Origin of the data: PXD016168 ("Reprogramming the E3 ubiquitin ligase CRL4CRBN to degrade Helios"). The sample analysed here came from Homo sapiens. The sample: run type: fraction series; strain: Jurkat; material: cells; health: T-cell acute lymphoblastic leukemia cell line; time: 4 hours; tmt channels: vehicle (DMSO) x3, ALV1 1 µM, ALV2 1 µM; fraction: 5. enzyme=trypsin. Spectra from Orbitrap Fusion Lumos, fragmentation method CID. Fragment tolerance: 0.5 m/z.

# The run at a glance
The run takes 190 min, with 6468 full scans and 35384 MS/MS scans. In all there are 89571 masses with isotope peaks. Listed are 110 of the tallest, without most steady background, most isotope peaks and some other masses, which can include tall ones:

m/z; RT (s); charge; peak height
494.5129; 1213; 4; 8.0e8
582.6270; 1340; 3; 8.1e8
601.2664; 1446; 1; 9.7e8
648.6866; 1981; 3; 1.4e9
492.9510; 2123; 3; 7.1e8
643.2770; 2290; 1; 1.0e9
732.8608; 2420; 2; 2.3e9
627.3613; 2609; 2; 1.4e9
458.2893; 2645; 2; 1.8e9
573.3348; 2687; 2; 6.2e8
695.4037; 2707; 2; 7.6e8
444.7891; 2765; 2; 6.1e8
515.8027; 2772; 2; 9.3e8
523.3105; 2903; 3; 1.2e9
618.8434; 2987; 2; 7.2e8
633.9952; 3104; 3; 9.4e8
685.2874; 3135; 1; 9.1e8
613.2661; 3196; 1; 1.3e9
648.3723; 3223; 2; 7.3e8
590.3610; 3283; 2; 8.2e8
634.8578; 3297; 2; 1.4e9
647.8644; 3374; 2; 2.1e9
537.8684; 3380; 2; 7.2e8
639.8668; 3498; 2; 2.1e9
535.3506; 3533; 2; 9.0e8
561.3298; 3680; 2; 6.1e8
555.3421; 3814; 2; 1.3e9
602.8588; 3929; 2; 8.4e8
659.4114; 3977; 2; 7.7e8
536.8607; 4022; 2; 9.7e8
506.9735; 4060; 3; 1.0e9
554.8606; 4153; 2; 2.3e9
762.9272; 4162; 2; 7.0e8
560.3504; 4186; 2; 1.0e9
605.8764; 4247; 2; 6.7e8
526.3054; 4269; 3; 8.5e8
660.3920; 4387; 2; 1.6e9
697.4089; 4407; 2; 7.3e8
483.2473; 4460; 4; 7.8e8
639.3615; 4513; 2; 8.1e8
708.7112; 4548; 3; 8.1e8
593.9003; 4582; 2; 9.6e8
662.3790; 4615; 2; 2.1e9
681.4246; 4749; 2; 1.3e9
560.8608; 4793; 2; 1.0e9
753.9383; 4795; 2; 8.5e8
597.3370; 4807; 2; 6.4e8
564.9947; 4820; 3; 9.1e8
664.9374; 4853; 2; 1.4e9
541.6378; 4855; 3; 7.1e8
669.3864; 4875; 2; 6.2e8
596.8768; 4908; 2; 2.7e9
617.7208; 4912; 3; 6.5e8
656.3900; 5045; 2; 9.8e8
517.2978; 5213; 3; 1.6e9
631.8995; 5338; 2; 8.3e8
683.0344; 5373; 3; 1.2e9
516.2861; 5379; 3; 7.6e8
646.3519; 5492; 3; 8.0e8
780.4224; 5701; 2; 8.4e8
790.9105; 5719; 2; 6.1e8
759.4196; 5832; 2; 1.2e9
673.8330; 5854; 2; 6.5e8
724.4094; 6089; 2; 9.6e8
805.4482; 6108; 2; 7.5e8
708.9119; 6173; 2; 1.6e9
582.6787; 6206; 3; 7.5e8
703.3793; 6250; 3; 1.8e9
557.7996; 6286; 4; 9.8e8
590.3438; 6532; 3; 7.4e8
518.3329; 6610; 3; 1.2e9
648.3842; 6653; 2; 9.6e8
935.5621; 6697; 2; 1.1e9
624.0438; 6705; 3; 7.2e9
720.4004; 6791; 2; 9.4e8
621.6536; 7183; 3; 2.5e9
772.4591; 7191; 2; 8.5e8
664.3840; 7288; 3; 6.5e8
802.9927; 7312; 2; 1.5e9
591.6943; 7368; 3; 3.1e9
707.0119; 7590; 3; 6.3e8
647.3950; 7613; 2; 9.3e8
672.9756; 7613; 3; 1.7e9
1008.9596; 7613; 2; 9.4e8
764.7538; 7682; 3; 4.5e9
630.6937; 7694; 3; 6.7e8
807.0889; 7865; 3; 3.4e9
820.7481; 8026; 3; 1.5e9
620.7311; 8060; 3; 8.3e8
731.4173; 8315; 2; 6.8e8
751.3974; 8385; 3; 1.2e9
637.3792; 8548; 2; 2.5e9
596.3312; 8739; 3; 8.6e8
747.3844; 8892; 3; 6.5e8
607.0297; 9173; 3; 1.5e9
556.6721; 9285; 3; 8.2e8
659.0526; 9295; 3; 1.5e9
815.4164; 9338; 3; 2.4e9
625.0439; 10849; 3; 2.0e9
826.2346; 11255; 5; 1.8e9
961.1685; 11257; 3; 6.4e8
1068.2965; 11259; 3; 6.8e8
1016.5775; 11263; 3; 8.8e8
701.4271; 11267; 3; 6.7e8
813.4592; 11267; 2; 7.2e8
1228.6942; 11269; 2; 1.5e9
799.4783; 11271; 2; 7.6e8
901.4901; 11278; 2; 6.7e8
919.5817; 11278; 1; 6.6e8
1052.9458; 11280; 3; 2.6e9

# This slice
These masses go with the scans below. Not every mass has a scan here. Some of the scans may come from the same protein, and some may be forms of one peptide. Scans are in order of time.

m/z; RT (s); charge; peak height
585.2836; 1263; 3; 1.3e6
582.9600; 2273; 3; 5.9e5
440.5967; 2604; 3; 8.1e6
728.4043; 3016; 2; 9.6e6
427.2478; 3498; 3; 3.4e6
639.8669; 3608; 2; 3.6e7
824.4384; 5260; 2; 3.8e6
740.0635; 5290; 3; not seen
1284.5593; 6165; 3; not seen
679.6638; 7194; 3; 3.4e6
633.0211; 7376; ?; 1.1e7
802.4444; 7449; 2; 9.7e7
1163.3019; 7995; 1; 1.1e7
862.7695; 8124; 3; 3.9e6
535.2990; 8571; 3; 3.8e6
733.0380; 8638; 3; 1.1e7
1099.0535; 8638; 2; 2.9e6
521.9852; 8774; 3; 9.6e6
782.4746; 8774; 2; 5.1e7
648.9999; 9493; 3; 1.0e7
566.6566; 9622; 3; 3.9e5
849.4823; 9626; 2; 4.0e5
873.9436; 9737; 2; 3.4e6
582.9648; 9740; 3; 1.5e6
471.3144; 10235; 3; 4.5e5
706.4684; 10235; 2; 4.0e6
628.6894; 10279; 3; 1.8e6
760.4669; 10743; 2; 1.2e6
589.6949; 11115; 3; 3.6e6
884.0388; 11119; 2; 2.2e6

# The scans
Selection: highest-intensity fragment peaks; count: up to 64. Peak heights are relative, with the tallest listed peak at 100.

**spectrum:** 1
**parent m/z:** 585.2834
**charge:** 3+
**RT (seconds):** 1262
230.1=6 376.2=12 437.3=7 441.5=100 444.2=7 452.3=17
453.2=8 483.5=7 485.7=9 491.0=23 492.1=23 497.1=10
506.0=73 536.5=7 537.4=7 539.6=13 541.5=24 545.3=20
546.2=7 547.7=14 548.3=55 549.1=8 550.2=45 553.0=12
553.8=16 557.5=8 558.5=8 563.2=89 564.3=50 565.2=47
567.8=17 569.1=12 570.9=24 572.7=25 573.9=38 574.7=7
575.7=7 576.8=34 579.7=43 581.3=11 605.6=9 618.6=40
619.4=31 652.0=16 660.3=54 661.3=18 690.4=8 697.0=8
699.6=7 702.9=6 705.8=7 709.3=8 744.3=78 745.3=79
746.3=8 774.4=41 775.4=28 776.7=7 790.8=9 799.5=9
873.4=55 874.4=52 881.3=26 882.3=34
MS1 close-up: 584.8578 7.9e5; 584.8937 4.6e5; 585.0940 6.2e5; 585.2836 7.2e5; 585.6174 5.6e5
Ions assigned: {"441.5": "y6^2", "744.3": "y5", "506.0": "b7^2", "873.4": "b6", "660.3": "b4", "774.4": "b5", "881.3": "y6", "491.0": "y7^2", "545.3": "b3", "661.3": "b4 isotope", "452.3": "y3", "652.0": "b9^2", "547.7": "y8^2", "581.3": "y4", "605.6": "y9^2", "705.8": "y11^2", "444.2": "b2", "546.2": "b3 isotope", "437.3": "b6^2"}
Best candidate: (+229.16)-DVTN(+0.98)NVHYENYR - highly likely; (+229.16)-DVTNN(+0.98)VHYENYR - less likely

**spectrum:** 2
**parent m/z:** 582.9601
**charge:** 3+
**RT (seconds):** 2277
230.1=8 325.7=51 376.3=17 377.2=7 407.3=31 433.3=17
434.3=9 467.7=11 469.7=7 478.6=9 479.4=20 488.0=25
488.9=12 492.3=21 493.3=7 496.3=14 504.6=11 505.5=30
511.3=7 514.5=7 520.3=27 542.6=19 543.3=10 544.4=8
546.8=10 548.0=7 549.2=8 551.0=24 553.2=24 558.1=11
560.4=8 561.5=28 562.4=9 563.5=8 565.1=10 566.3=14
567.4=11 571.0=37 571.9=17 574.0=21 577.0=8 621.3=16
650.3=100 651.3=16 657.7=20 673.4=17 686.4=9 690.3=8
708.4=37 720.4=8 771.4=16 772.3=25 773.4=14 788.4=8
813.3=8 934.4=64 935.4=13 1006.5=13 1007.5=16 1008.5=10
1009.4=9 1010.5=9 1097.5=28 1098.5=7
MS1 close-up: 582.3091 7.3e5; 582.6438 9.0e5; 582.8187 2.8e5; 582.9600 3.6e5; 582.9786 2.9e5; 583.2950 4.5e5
Ions assigned: {"650.3": "y6", "934.4": "b6", "325.7": "y6^2", "708.4": "b4", "407.3": "y7^2", "1097.5": "b7", "520.3": "y9^2", "553.2": "y5", "651.3": "y6 isotope", "621.3": "b3", "496.3": "y4", "935.4": "b6 isotope", "467.7": "b6^2", "577.0": "precursor-18^3", "690.3": "b4-18", "549.2": "b7^2", "813.3": "y7", "511.3": "y9-18^2", "1098.5": "b7 isotope"}
Best candidate: (+229.16)-DLYSPEYPGPSHR - almost certain

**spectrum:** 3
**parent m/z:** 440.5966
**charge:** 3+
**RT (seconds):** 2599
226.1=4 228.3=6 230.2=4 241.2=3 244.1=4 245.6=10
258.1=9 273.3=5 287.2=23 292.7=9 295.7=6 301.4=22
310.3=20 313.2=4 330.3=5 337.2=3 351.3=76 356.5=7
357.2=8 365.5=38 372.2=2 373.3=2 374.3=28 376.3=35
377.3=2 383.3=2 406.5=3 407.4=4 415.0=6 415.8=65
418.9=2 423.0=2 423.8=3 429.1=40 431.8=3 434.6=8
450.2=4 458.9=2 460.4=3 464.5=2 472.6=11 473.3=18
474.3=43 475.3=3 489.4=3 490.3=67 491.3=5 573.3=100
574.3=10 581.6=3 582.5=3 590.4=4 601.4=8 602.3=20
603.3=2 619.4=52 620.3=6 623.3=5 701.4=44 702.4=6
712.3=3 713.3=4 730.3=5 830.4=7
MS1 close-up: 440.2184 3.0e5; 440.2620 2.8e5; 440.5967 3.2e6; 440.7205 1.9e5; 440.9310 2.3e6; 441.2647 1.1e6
Ions assigned: {"573.3": "b3", "351.3": "b4^2", "490.3": "y2", "415.8": "b5^2", "619.4": "y3", "701.4": "b4", "474.3": "b2", "376.3": "y1", "374.3": "y4^2", "287.2": "b3^2", "602.3": "y3-17", "310.3": "y3^2", "472.6": "b6^2", "245.6": "y2^2", "574.3": "b3 isotope", "434.6": "precursor-18^3", "601.4": "y3-18", "830.4": "b5", "702.4": "b4 isotope", "620.3": "y3 isotope", "491.3": "y2 isotope", "475.3": "b2 isotope", "423.8": "y5^2", "603.3": "y3-17 isotope", "377.3": "y1 isotope"}
Best candidate: (+229.16)-MIVQENK(+229.16) - almost certain

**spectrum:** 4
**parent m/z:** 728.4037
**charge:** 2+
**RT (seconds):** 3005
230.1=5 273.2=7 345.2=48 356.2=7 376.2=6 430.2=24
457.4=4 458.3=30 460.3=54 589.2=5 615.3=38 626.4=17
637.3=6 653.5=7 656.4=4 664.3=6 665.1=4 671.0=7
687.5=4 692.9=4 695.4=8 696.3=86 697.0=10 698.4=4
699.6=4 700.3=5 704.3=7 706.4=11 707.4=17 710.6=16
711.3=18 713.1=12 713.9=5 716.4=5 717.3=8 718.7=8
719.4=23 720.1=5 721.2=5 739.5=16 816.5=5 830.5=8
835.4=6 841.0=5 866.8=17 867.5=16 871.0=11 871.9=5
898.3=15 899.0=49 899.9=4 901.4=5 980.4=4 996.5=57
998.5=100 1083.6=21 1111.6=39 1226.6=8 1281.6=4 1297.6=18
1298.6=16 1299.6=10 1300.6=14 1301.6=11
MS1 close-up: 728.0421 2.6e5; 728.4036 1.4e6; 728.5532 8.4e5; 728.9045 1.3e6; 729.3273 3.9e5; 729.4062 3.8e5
Ions assigned: {"998.5": "y9", "996.5": "b7", "460.3": "y4", "345.2": "b1", "1111.6": "y10", "458.3": "b2", "430.2": "a2", "719.4": "precursor-18^2", "1083.6": "b8", "626.4": "b4", "867.5": "b6", "739.5": "b5", "717.3": "y6", "830.5": "y7", "356.2": "y3-17", "901.4": "y8", "589.2": "y5", "700.3": "y6-17", "1281.6": "b10"}
Best candidate: (+229.16)-DLPAIQESPTR - almost certain

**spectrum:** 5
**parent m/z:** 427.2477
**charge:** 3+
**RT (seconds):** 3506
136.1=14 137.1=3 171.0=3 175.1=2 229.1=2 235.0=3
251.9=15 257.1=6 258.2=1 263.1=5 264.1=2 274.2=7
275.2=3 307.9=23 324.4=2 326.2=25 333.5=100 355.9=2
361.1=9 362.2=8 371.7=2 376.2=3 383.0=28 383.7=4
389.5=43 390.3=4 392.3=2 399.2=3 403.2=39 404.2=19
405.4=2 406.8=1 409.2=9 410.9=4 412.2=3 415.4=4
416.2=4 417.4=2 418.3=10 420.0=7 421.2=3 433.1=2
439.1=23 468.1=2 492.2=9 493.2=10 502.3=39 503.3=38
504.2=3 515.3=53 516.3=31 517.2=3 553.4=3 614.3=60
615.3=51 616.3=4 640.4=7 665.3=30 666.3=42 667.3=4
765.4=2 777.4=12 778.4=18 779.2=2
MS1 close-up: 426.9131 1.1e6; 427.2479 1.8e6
Ions assigned: {"333.5": "y5^2", "614.3": "b4", "515.3": "b3", "389.5": "b5^2", "502.3": "y4", "403.2": "y3", "665.3": "y5", "383.0": "y6^2", "439.1": "b6^2", "307.9": "b4^2", "251.9": "y4^2", "136.1": "imm Y", "777.4": "b5", "274.2": "y2", "257.1": "y2-17", "175.1": "y1"}
Best candidate: (+229.16)-EGVVYVEVR isolated at M+1 - almost certain

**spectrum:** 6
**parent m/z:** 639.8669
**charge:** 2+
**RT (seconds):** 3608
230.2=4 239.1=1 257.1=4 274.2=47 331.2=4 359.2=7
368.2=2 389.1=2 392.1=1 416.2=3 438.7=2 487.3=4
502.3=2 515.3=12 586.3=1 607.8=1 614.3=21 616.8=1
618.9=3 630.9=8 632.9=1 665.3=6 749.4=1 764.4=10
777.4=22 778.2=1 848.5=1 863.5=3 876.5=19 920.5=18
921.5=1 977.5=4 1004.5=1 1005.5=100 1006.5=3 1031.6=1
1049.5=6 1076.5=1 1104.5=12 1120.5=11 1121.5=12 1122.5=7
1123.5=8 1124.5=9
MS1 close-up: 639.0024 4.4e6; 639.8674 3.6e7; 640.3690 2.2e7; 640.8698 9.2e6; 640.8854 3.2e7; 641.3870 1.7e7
Ions assigned: {"1005.5": "b7", "274.2": "y2", "777.4": "b5", "614.3": "b4", "876.5": "b6", "920.5": "y8", "515.3": "b3", "1104.5": "b8", "764.4": "y6", "630.9": "precursor-18^2", "359.2": "b1", "665.3": "y5", "257.1": "y2-17", "487.3": "a3", "977.5": "a7", "331.2": "a1", "1006.5": "b7 isotope", "416.2": "b2", "863.5": "y7", "921.5": "y8 isotope", "778.2": "b5 isotope"}
Best candidate: (+229.16)-EGVVYVEVR - almost certain

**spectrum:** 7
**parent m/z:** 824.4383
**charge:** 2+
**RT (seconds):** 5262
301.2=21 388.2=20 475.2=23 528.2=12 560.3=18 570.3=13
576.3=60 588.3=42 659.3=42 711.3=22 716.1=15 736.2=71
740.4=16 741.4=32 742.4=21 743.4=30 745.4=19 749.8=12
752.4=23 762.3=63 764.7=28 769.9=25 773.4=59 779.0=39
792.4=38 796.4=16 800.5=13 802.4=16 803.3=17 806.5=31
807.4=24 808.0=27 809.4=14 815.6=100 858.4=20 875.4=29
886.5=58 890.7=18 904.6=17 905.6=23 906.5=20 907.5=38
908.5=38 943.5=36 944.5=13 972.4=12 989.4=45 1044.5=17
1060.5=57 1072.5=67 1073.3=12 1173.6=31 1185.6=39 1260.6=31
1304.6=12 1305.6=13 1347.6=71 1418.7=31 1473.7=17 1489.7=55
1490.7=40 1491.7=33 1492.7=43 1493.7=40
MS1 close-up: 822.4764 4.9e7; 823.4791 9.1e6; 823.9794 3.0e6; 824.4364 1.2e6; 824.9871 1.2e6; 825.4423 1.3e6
Ions assigned: {"815.6": "precursor-18^2", "1347.6": "y12", "1072.5": "b9", "762.3": "y6", "576.3": "y4", "773.4": "b6", "886.5": "b7", "1060.5": "y9", "989.4": "y8", "659.3": "b5", "588.3": "b4", "1185.6": "b10", "943.5": "b8", "1260.6": "y11", "1173.6": "y10", "875.4": "y7", "475.2": "b3", "301.2": "b1", "858.4": "a7 or y7-17", "388.2": "b2", "560.3": "a4", "1473.7": "b12", "1044.5": "a9", "570.3": "b4-18", "944.5": "b8 isotope", "972.4": "y8-17"}
Best candidate: (+229.16)-ASSLANLGELC(+57.02)QR - almost certain

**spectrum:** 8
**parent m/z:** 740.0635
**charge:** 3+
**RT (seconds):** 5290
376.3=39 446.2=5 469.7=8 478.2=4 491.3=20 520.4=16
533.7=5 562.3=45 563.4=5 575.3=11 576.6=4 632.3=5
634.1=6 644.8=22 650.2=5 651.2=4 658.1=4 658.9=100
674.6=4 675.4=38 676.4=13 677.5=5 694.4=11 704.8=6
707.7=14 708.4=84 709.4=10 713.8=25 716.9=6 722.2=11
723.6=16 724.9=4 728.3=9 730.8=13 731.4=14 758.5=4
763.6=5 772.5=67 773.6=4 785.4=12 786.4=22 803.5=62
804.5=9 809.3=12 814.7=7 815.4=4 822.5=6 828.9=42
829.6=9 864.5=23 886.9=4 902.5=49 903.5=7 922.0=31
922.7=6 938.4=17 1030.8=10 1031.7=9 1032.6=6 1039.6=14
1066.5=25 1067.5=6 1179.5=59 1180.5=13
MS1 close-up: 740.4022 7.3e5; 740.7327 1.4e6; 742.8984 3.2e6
Ions assigned: {"658.9": "b9^2", "708.4": "b10^2", "772.5": "b11^2", "803.5": "y5", "1179.5": "b8", "902.5": "y6", "562.3": "y3", "828.9": "b12^2", "376.3": "y1", "675.4": "y4", "922.0": "b14^2", "1066.5": "b7", "864.5": "b13^2", "786.4": "y5-17", "491.3": "y2", "938.4": "b6", "520.4": "y7^2", "1039.6": "y7", "676.4": "y4 isotope", "1180.5": "b8 isotope", "809.3": "b5", "785.4": "y5-18", "575.3": "b3", "804.5": "y5 isotope", "903.5": "y6 isotope", "822.5": "y12^2", "1067.5": "b7 isotope", "533.7": "b7^2", "563.4": "y3 isotope", "446.2": "b2"}
Best candidate: (+229.16)-SEEYAEQLHVQLADK(+229.16) - almost certain

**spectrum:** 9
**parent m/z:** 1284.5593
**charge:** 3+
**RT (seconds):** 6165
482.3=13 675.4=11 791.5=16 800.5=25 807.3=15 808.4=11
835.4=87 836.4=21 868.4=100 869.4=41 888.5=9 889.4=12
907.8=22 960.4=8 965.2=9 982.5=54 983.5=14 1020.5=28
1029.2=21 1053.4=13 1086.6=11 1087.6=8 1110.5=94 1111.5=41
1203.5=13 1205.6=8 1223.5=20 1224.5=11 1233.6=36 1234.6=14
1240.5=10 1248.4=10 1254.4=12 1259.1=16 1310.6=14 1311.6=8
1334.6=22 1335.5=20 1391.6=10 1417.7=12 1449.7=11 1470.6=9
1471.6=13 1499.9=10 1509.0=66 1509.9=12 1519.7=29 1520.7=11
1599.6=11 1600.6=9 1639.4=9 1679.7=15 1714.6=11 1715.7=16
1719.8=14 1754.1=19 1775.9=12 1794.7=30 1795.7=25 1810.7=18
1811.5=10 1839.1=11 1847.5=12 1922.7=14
Ions assigned: {"868.4": "y7", "1110.5": "y10", "835.4": "b5", "1509.0": "y28^2", "982.5": "y8", "1111.5": "y10 isotope", "869.4": "y7 isotope", "1233.6": "b9", "1794.7": "b15", "1519.7": "b13", "800.5": "y14^2", "1795.7": "b15 isotope", "1334.6": "b10", "907.8": "y16^2", "836.4": "b5 isotope", "1029.2": "y18^2", "1223.5": "y11", "1335.5": "b10 isotope", "1754.1": "b30^2", "1810.7": "b31^2", "1259.1": "y23^2", "1679.7": "b14", "807.3": "a5", "1310.6": "y12", "983.5": "y8 isotope", "1234.6": "b9 isotope", "1922.7": "b16", "1053.4": "y9", "482.3": "y4", "1775.9": "y32^2", "1599.6": "y14", "1086.6": "b8 or y19^2", "1520.7": "b13 isotope", "1839.1": "b32^2", "675.4": "b4", "1224.5": "y11 isotope", "1714.6": "y15", "1391.6": "b11", "965.2": "y17^2", "1600.6": "y14 isotope", "1639.4": "y30^2", "1470.6": "y13", "1311.6": "y12 isotope", "1205.6": "y11-18 or a9"}
Best candidate: (+229.16)-AIC(+57.02)TC(+57.02)PPGFTGGAC(+57.02)DQDVDEC(+57.02)SIGANPC(+57.02)EHLGR isolated at M+1 - almost certain

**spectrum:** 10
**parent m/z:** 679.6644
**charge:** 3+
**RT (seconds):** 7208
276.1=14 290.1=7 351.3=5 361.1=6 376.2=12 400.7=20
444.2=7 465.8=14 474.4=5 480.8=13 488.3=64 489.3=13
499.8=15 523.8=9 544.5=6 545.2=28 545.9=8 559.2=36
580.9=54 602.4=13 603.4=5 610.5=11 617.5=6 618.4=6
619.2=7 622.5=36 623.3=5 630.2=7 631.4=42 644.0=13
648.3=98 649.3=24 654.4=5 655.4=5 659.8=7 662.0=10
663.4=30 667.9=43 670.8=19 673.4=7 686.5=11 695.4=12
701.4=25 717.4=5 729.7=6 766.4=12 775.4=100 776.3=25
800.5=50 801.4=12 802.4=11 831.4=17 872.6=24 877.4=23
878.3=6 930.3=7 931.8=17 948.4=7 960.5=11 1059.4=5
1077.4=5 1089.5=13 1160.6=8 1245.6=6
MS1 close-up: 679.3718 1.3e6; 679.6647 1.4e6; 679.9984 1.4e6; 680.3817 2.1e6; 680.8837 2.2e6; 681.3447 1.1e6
Ions assigned: {"775.4": "b11^2", "648.3": "y5", "488.3": "y4", "580.9": "b8^2", "800.5": "b5", "631.4": "b9^2", "622.5": "b9-18^2", "545.2": "b7^2", "701.4": "b4", "776.3": "y6", "872.6": "b13-18^2", "649.3": "y5 isotope", "877.4": "y7", "400.7": "b5^2", "931.8": "b14^2", "276.1": "y2", "465.8": "y8-18^2", "489.3": "y4 isotope", "480.8": "b6^2", "602.4": "b3", "1089.5": "b7", "695.4": "b10^2", "766.4": "b11-18^2", "801.4": "b5 isotope", "960.5": "b6", "686.5": "b10-18^2", "1160.6": "b8", "619.2": "y10^2", "673.4": "a4", "930.3": "y8-18", "948.4": "y8", "659.8": "y11-18^2", "630.2": "y5-18", "878.3": "y7 isotope", "603.4": "b3 isotope", "474.4": "b2", "1077.4": "y9"}
Best candidate: (+229.16)-IMQVVC(+57.02)EATQC(+57.02)PDTR - almost certain

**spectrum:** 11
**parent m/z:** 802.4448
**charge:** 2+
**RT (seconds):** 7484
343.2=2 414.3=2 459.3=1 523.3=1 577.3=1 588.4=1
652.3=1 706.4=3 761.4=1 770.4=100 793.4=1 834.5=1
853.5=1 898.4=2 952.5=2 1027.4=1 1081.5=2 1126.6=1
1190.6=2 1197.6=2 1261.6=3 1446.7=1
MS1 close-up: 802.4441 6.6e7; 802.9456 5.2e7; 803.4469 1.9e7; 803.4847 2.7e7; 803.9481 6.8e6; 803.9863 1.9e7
Ions assigned: {"706.4": "b4", "1261.6": "y8", "1081.5": "b7", "952.5": "b6", "414.3": "b2", "343.2": "b1", "853.5": "b5", "577.3": "b3", "523.3": "y2", "652.3": "y3"}
Best candidate: (+229.16)-IAYEFVEM(+15.99)K(+229.16) - highly likely

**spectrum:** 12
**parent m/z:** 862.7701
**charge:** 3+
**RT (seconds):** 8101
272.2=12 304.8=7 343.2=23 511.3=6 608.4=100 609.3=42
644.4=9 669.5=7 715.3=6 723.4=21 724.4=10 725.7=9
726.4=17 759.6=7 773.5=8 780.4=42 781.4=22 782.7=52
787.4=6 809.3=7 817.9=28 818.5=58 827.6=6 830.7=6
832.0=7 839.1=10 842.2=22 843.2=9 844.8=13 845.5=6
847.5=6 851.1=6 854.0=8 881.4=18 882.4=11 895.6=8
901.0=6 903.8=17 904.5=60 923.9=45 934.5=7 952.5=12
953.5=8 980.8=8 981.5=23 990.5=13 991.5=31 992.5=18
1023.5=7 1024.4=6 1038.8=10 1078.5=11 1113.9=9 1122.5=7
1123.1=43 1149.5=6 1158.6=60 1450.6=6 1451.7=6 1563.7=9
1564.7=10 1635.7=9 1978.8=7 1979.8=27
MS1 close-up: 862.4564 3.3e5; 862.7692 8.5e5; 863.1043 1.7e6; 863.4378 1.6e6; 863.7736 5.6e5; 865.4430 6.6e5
Ions assigned: {"608.4": "y6", "782.7": "b13^2", "780.4": "y8", "609.3": "y6 isotope", "991.5": "b7", "817.9": "b14^2", "981.5": "b18-18^2 or b18-17^2", "343.2": "y3", "781.4": "y8 isotope", "723.4": "y7", "881.4": "y9", "992.5": "b7 isotope", "903.8": "b16^2", "952.5": "y10", "272.2": "y2", "882.4": "y9 isotope", "1038.8": "b19^2", "724.4": "y7 isotope", "1564.7": "b13 isotope", "644.4": "b4", "725.7": "b12^2", "1563.7": "b13", "953.5": "y10 isotope", "773.5": "b13-18^2", "1023.5": "y11", "759.6": "b5", "304.8": "y6^2", "669.5": "b11^2", "1122.5": "b21^2", "934.5": "y10-18", "1451.7": "b12 isotope", "511.3": "y5", "1450.6": "b12"}
Best candidate: (+229.16)-ALTEDTMSSGDLLAATGDPPAAPR - almost certain

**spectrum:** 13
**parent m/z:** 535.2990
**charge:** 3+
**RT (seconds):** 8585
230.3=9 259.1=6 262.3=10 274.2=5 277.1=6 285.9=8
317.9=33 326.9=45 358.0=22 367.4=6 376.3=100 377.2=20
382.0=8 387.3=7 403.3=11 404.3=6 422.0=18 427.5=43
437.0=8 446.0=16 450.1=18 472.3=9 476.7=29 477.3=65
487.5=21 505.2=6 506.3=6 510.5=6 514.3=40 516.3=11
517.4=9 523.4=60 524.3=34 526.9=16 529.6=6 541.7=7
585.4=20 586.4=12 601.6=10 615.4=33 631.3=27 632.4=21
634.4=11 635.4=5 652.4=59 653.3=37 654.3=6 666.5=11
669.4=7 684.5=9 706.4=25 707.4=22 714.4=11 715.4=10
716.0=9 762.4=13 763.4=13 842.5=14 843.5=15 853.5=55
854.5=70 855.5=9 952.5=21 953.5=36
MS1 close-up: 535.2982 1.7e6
The same neutral mass as scan 11, in a different charge state, but 18 min later. The peaks in common include scan 11's b4, b5, b6, y2 and y3.
Ions assigned: {"376.3": "y1", "523.4": "y2", "652.4": "y3", "853.5": "b5", "326.9": "y3^2", "427.5": "b5^2", "514.3": "y6^2", "476.7": "b6^2", "631.3": "y8^2", "706.4": "b4", "952.5": "b6", "377.2": "y1 isotope", "450.1": "y5^2", "634.4": "y3-18", "262.3": "y2^2", "529.6": "precursor-18^3"}
Best candidate: (+229.16)-IAYEFVEM(+15.99)K(+229.16) - almost certain

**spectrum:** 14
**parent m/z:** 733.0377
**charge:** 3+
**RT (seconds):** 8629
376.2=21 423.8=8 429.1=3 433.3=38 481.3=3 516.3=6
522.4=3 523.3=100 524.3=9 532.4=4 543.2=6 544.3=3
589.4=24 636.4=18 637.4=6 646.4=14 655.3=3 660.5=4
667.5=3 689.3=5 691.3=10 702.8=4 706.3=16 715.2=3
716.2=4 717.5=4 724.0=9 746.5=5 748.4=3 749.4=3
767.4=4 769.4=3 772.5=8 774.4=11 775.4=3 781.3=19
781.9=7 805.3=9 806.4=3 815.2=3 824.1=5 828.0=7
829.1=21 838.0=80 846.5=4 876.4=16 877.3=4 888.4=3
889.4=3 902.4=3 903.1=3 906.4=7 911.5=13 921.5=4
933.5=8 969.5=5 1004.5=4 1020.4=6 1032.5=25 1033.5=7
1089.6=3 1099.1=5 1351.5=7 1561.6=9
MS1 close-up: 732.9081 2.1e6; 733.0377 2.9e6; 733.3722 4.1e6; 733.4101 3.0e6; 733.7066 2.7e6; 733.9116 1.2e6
Ions assigned: {"523.3": "y2", "838.0": "b15^2", "589.4": "y8^2", "829.1": "b15-18^2", "376.2": "y1", "781.3": "b14^2", "636.4": "y3", "876.4": "y13-17^2 or y13-18^2", "706.3": "b6", "646.4": "y9^2", "911.5": "b16^2 or y14-18^2", "1561.6": "b14", "524.3": "y2 isotope", "423.8": "y5^2", "1351.5": "b12", "906.4": "b8", "828.0": "y12^2", "543.2": "b5", "1020.4": "b9", "689.3": "b6-17", "746.5": "y11^2", "846.5": "y5", "889.4": "b8-17", "429.1": "b4", "888.4": "b8-18", "481.3": "y6^2"}
Best candidate: NDQANYSLNTDDPLIFK(+229.16) - almost certain

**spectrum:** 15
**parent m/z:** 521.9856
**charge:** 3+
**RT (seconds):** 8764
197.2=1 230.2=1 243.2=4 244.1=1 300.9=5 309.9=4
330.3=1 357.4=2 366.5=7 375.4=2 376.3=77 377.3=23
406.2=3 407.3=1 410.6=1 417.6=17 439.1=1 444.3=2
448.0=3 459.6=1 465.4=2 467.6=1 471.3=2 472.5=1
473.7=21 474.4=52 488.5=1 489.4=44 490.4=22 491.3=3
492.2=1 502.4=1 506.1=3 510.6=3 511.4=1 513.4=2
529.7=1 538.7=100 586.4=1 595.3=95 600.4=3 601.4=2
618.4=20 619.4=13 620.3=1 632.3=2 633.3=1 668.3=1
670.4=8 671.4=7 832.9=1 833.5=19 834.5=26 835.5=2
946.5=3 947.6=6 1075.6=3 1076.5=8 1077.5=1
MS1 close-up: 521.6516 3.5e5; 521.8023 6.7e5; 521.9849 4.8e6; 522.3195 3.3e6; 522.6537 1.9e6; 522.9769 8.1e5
Ions assigned: {"538.7": "b7^2", "595.3": "b8^2", "376.3": "y1", "489.4": "y2", "377.3": "y1 isotope", "473.7": "b6^2", "618.4": "y3", "833.5": "b5", "417.6": "b5^2", "670.4": "b4", "366.5": "y4^2", "309.9": "y3^2", "1075.6": "b7", "946.5": "b6", "600.4": "y3-18", "448.0": "y5^2", "444.3": "b2", "513.4": "a3"}
Best candidate: (+229.16)-LTPEYLELK(+229.16) - highly likely; (+229.16)-M(+15.99)ELITILEK(+229.16) - less likely

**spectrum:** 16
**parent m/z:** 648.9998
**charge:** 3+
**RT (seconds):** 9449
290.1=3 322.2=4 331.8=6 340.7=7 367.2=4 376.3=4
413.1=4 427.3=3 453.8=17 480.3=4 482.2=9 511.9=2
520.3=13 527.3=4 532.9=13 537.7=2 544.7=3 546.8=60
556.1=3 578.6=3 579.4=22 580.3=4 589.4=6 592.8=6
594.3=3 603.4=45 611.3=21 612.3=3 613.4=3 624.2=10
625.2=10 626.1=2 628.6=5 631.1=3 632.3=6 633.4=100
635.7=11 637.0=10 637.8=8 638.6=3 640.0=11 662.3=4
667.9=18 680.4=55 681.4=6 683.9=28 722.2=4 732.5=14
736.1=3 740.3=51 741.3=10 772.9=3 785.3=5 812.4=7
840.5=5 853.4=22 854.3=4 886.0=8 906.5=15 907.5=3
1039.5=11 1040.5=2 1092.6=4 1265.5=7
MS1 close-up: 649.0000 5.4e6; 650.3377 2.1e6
Ions assigned: {"633.4": "y9^2", "546.8": "b7^2", "680.4": "b4", "740.3": "y5", "603.4": "b8^2", "683.9": "y10^2", "853.4": "y6", "579.4": "b3", "611.3": "y4", "667.9": "b9^2", "453.8": "b6^2", "906.5": "b6", "732.5": "b10^2", "520.3": "y7^2", "1039.5": "y7", "624.2": "y9-18^2", "741.3": "y5 isotope", "482.2": "y3", "886.0": "b12^2", "1265.5": "y9", "340.7": "b4^2", "812.4": "b11^2", "681.4": "b4 isotope", "367.2": "b1", "480.3": "b2", "580.3": "b3 isotope", "322.2": "y2", "854.3": "y6 isotope", "662.3": "b4-18", "1092.6": "b7", "427.3": "y6^2", "907.5": "b6 isotope", "612.3": "y4 isotope", "1040.5": "y7 isotope"}
Best candidate: (+229.16)-HIVTPEWLEEC(+57.02)FR - almost certain

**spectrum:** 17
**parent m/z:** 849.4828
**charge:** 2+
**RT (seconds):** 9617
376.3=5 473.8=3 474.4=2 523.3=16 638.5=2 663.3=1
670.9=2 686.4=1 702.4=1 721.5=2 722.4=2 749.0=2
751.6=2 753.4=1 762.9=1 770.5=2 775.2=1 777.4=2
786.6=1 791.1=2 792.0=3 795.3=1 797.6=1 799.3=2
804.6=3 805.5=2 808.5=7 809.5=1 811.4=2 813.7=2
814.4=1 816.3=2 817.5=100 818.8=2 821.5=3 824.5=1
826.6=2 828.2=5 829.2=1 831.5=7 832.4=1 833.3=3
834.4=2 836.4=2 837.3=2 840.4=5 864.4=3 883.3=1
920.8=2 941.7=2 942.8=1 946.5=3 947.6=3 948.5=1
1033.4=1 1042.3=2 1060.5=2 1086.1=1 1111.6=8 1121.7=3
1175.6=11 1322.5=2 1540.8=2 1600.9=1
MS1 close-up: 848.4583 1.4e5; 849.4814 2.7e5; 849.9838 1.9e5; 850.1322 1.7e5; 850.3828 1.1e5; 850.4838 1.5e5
Ions assigned: {"817.5": "b5-17", "523.3": "y2", "1175.6": "b8", "840.4": "precursor-18^2", "376.3": "y1", "864.4": "y5", "947.6": "b6", "1121.7": "y7", "834.4": "b5", "1060.5": "b7", "638.5": "y3", "751.6": "y4", "948.5": "b6 isotope"}
Best candidate: (+229.16)-TM(+15.99)VQELLDFK(+229.16) - almost certain

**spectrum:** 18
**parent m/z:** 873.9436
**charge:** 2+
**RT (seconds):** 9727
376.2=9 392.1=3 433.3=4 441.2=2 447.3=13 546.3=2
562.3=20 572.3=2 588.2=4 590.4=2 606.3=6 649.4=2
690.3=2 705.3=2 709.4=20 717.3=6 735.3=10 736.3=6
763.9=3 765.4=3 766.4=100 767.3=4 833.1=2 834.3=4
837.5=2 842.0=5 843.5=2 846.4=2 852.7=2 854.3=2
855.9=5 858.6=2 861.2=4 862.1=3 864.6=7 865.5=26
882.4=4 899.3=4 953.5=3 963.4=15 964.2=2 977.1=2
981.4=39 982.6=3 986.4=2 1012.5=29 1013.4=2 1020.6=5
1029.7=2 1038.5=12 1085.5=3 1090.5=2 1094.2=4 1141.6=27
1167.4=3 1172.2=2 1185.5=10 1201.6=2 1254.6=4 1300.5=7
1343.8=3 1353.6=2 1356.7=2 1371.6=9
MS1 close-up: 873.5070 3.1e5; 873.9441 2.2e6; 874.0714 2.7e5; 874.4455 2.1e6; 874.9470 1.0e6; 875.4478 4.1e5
Ions assigned: {"766.4": "y5", "981.4": "b8", "1012.5": "y7", "1141.6": "y8", "865.5": "y6", "709.4": "y4", "562.3": "y3", "963.4": "b8-18", "447.3": "y2", "1038.5": "b9", "735.3": "b6", "1185.5": "b10", "1371.6": "b12", "376.2": "y1", "1300.5": "b11", "606.3": "b5", "736.3": "b6 isotope", "717.3": "b6-18", "1020.6": "b9-18", "1254.6": "y9", "767.3": "y5 isotope", "588.2": "b5-18", "433.3": "y6^2", "882.4": "b7", "982.6": "b8 isotope", "953.5": "a8", "1167.4": "b10-18", "392.1": "b3", "1013.4": "y7 isotope", "1353.6": "b12-18"}
Best candidate: FEDTLEFVGFDAK(+229.16) - almost certain

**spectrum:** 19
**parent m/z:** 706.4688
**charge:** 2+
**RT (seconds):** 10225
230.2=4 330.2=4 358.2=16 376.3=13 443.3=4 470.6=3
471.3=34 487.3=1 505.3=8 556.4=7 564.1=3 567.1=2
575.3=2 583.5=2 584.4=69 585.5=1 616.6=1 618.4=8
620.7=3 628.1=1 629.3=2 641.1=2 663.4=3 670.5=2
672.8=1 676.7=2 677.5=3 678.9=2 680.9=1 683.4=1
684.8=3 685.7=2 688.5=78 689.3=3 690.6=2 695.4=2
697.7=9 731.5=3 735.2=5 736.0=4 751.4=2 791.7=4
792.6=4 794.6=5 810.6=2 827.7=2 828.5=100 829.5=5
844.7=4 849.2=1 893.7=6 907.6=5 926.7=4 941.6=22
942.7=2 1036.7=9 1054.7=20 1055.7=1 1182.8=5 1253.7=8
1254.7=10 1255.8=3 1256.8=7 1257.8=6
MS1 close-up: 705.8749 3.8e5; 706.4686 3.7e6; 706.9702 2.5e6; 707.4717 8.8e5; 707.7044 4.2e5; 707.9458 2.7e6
Ions assigned: {"828.5": "y5", "584.4": "b3", "471.3": "b2", "941.6": "y6", "1054.7": "y7", "358.2": "b1", "376.3": "y1", "1036.7": "b7", "697.7": "precursor-18^2", "618.4": "y3", "505.3": "y2", "556.4": "a3", "907.6": "b6", "794.6": "b5", "829.5": "y5 isotope", "330.2": "a1", "443.3": "a2", "663.4": "b4-18", "731.5": "y4", "942.7": "y6 isotope", "1055.7": "y7 isotope", "585.5": "b3 isotope"}
Best candidate: (+229.16)-QLLPLLEK(+229.16) - highly likely; (+229.16)-QIIPLLEK(+229.16) - less likely

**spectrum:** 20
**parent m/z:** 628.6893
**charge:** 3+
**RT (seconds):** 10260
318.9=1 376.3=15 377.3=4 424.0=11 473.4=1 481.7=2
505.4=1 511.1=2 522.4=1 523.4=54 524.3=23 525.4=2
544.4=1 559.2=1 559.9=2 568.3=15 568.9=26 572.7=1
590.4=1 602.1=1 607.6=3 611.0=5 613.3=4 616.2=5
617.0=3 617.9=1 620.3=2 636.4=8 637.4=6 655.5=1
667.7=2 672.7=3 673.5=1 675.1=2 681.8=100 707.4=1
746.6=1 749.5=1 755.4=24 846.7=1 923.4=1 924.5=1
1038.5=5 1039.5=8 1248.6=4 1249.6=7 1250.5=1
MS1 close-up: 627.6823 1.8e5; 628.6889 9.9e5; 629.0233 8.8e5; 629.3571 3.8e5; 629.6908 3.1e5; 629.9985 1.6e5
Compared with scan 14, this peptide measures about 313.05 Da lighter. Recurring here: that scan's y1, y2, y3 and y5^2. Moved by the same mass, divided by the ion's charge: that scan's b12 to 1038.5 (b7 here), b14 to 1248.6 (b9 here), b15^2 to 681.8 (b10^2 here).
Ions assigned: {"681.8": "b10^2", "523.4": "y2", "755.4": "b11^2", "524.3": "y2 isotope", "376.3": "y1", "568.3": "b8^2", "424.0": "y5^2", "636.4": "y3", "1038.5": "b7", "377.3": "y1 isotope", "1248.6": "b9", "923.4": "b6"}
Best candidate: (+229.16)-YSLNTDDPLIFK(+229.16) - almost certain

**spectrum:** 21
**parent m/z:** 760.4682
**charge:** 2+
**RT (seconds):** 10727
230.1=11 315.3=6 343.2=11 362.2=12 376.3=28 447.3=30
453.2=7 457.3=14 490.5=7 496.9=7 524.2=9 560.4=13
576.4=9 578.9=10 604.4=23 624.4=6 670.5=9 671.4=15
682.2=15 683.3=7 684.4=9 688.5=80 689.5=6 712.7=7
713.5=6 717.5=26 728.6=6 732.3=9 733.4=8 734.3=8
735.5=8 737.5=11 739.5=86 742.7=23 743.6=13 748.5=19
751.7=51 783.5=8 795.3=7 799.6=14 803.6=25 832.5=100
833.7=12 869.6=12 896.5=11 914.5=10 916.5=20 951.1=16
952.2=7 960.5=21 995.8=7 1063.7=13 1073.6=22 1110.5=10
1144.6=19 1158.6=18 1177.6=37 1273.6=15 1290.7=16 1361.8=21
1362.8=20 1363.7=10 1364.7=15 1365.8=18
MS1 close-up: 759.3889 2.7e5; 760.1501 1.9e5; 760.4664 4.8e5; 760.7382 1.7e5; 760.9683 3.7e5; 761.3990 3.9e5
Ions assigned: {"832.5": "b5", "688.5": "y4", "751.7": "precursor-18^2", "1177.6": "y8", "447.3": "y2", "376.3": "y1", "717.5": "b4", "803.6": "y5", "604.4": "b3", "1073.6": "b7", "960.5": "b6", "916.5": "y6", "1144.6": "b8", "671.4": "y4-17", "457.3": "b2", "1063.7": "y7", "560.4": "y3", "343.2": "b1", "670.5": "y4-18", "576.4": "a3", "315.3": "a1"}
Best candidate: (+229.16)-LNFLDQIAK(+229.16) - almost certain

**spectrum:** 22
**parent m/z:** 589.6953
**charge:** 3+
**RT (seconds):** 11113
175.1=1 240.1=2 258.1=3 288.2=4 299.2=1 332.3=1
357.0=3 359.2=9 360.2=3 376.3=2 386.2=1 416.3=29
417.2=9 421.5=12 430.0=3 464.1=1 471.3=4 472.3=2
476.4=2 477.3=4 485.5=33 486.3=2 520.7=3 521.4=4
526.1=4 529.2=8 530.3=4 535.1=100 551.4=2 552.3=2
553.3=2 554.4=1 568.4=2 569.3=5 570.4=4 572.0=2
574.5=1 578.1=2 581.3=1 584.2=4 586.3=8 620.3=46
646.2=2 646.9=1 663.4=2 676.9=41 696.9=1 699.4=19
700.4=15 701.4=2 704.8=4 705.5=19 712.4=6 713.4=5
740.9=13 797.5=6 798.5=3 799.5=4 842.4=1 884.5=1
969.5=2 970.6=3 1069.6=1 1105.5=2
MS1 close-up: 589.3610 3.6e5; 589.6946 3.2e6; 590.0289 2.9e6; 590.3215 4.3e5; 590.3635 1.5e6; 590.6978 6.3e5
Ions assigned: {"535.1": "b8^2", "620.3": "b10^2", "676.9": "b11^2", "485.5": "b7^2", "416.3": "y4", "699.4": "y7", "740.9": "b13^2", "421.5": "b6^2", "417.2": "y4 isotope", "359.2": "y3", "529.2": "y5", "586.3": "y6", "712.4": "b5", "569.3": "y6-17", "471.3": "b3", "704.8": "b12^2", "530.3": "y5 isotope", "288.2": "y2", "360.2": "y3 isotope", "568.4": "y6-18", "969.5": "b7"}
Best candidate: (+229.16)-VAAIQEQVLGLGALR - almost certain

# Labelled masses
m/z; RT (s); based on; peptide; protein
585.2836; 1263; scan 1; (+229.16)-DVTN(+0.98)NVHYENYR (site uncertain); SEPTIN7
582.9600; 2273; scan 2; (+229.16)-DLYSPEYPGPSHR; SEPTIN7
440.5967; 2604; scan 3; (+229.16)-MIVQENK(+229.16); ARMC6
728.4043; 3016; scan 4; (+229.16)-DLPAIQESPTR; RGS3
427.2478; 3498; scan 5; (+229.16)-EGVVYVEVR isolated at M+1; ADA
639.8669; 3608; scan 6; (+229.16)-EGVVYVEVR; ADA
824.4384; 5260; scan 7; (+229.16)-ASSLANLGELC(+57.02)QR; TANGO6
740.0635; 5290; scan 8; (+229.16)-SEEYAEQLHVQLADK(+229.16); ODF2
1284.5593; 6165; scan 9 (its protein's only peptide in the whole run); (+229.16)-AIC(+57.02)TC(+57.02)PPGFTGGAC(+57.02)DQDVDEC(+57.02)SIGANPC(+57.02)EHLGR isolated at M+1; NOTCH3 (rests on one peptide)
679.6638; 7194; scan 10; (+229.16)-IMQVVC(+57.02)EATQC(+57.02)PDTR; KPNB1
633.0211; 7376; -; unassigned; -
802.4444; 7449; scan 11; (+229.16)-IAYEFVEM(+15.99)K(+229.16); ADA
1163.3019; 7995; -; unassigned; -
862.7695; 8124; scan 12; (+229.16)-ALTEDTMSSGDLLAATGDPPAAPR; RGS3
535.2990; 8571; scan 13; (+229.16)-IAYEFVEM(+15.99)K(+229.16); ADA
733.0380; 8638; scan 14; NDQANYSLNTDDPLIFK(+229.16); ADA
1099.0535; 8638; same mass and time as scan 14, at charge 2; NDQANYSLNTDDPLIFK(+229.16); ADA
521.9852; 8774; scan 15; (+229.16)-LTPEYLELK(+229.16); -
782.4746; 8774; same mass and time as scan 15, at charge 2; (+229.16)-LTPEYLELK(+229.16); -
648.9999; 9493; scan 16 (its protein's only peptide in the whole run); (+229.16)-HIVTPEWLEEC(+57.02)FR; PAXIP1 (rests on one peptide)
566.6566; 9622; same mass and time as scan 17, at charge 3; (+229.16)-TM(+15.99)VQELLDFK(+229.16); CUL4B
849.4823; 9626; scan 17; (+229.16)-TM(+15.99)VQELLDFK(+229.16); CUL4B
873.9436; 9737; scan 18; FEDTLEFVGFDAK(+229.16); CUL4B
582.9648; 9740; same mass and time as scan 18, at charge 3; FEDTLEFVGFDAK(+229.16); CUL4B
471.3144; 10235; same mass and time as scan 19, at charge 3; (+229.16)-QLLPLLEK(+229.16); TANGO6 (or a close relative)
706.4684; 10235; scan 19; (+229.16)-QLLPLLEK(+229.16); TANGO6 (or a close relative)
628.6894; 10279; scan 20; (+229.16)-YSLNTDDPLIFK(+229.16); ADA
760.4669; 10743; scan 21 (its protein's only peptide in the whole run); (+229.16)-LNFLDQIAK(+229.16); KDM5B (rests on one peptide)
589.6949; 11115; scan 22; (+229.16)-VAAIQEQVLGLGALR; HSPBP1
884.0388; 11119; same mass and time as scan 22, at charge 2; (+229.16)-VAAIQEQVLGLGALR; HSPBP1

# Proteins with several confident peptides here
- Scans 1 and 2: 2 peptides of Septin-7 (SEPTIN7, Q16181). These scans cover residues 74-86 and 299-310 of its 437 residues.
- Scans 4 and 12: 2 peptides of Regulator of G-protein signaling 3 (RGS3, P49796). These scans cover residues 799-809 and 828-851 of its 1198 residues.
- Scans 5, 6, 11, 13, 14 and 20: 4 peptides of Adenosine deaminase (ADA, P00813). These scans cover residues 82-90, 93-101 and 285-301 of its 363 residues.
- Scans 7 and 19: 2 peptides of Transport and Golgi organization protein 6 homolog (TANGO6, Q9C0B7). These scans cover residues 720-727 and 975-987 of its 1094 residues. 1 of the peptides could also come from a close relative.
- Scans 17 and 18: 2 peptides of Cullin-4B (CUL4B, Q13620). These scans cover residues 121-133 and 514-523 of its 913 residues.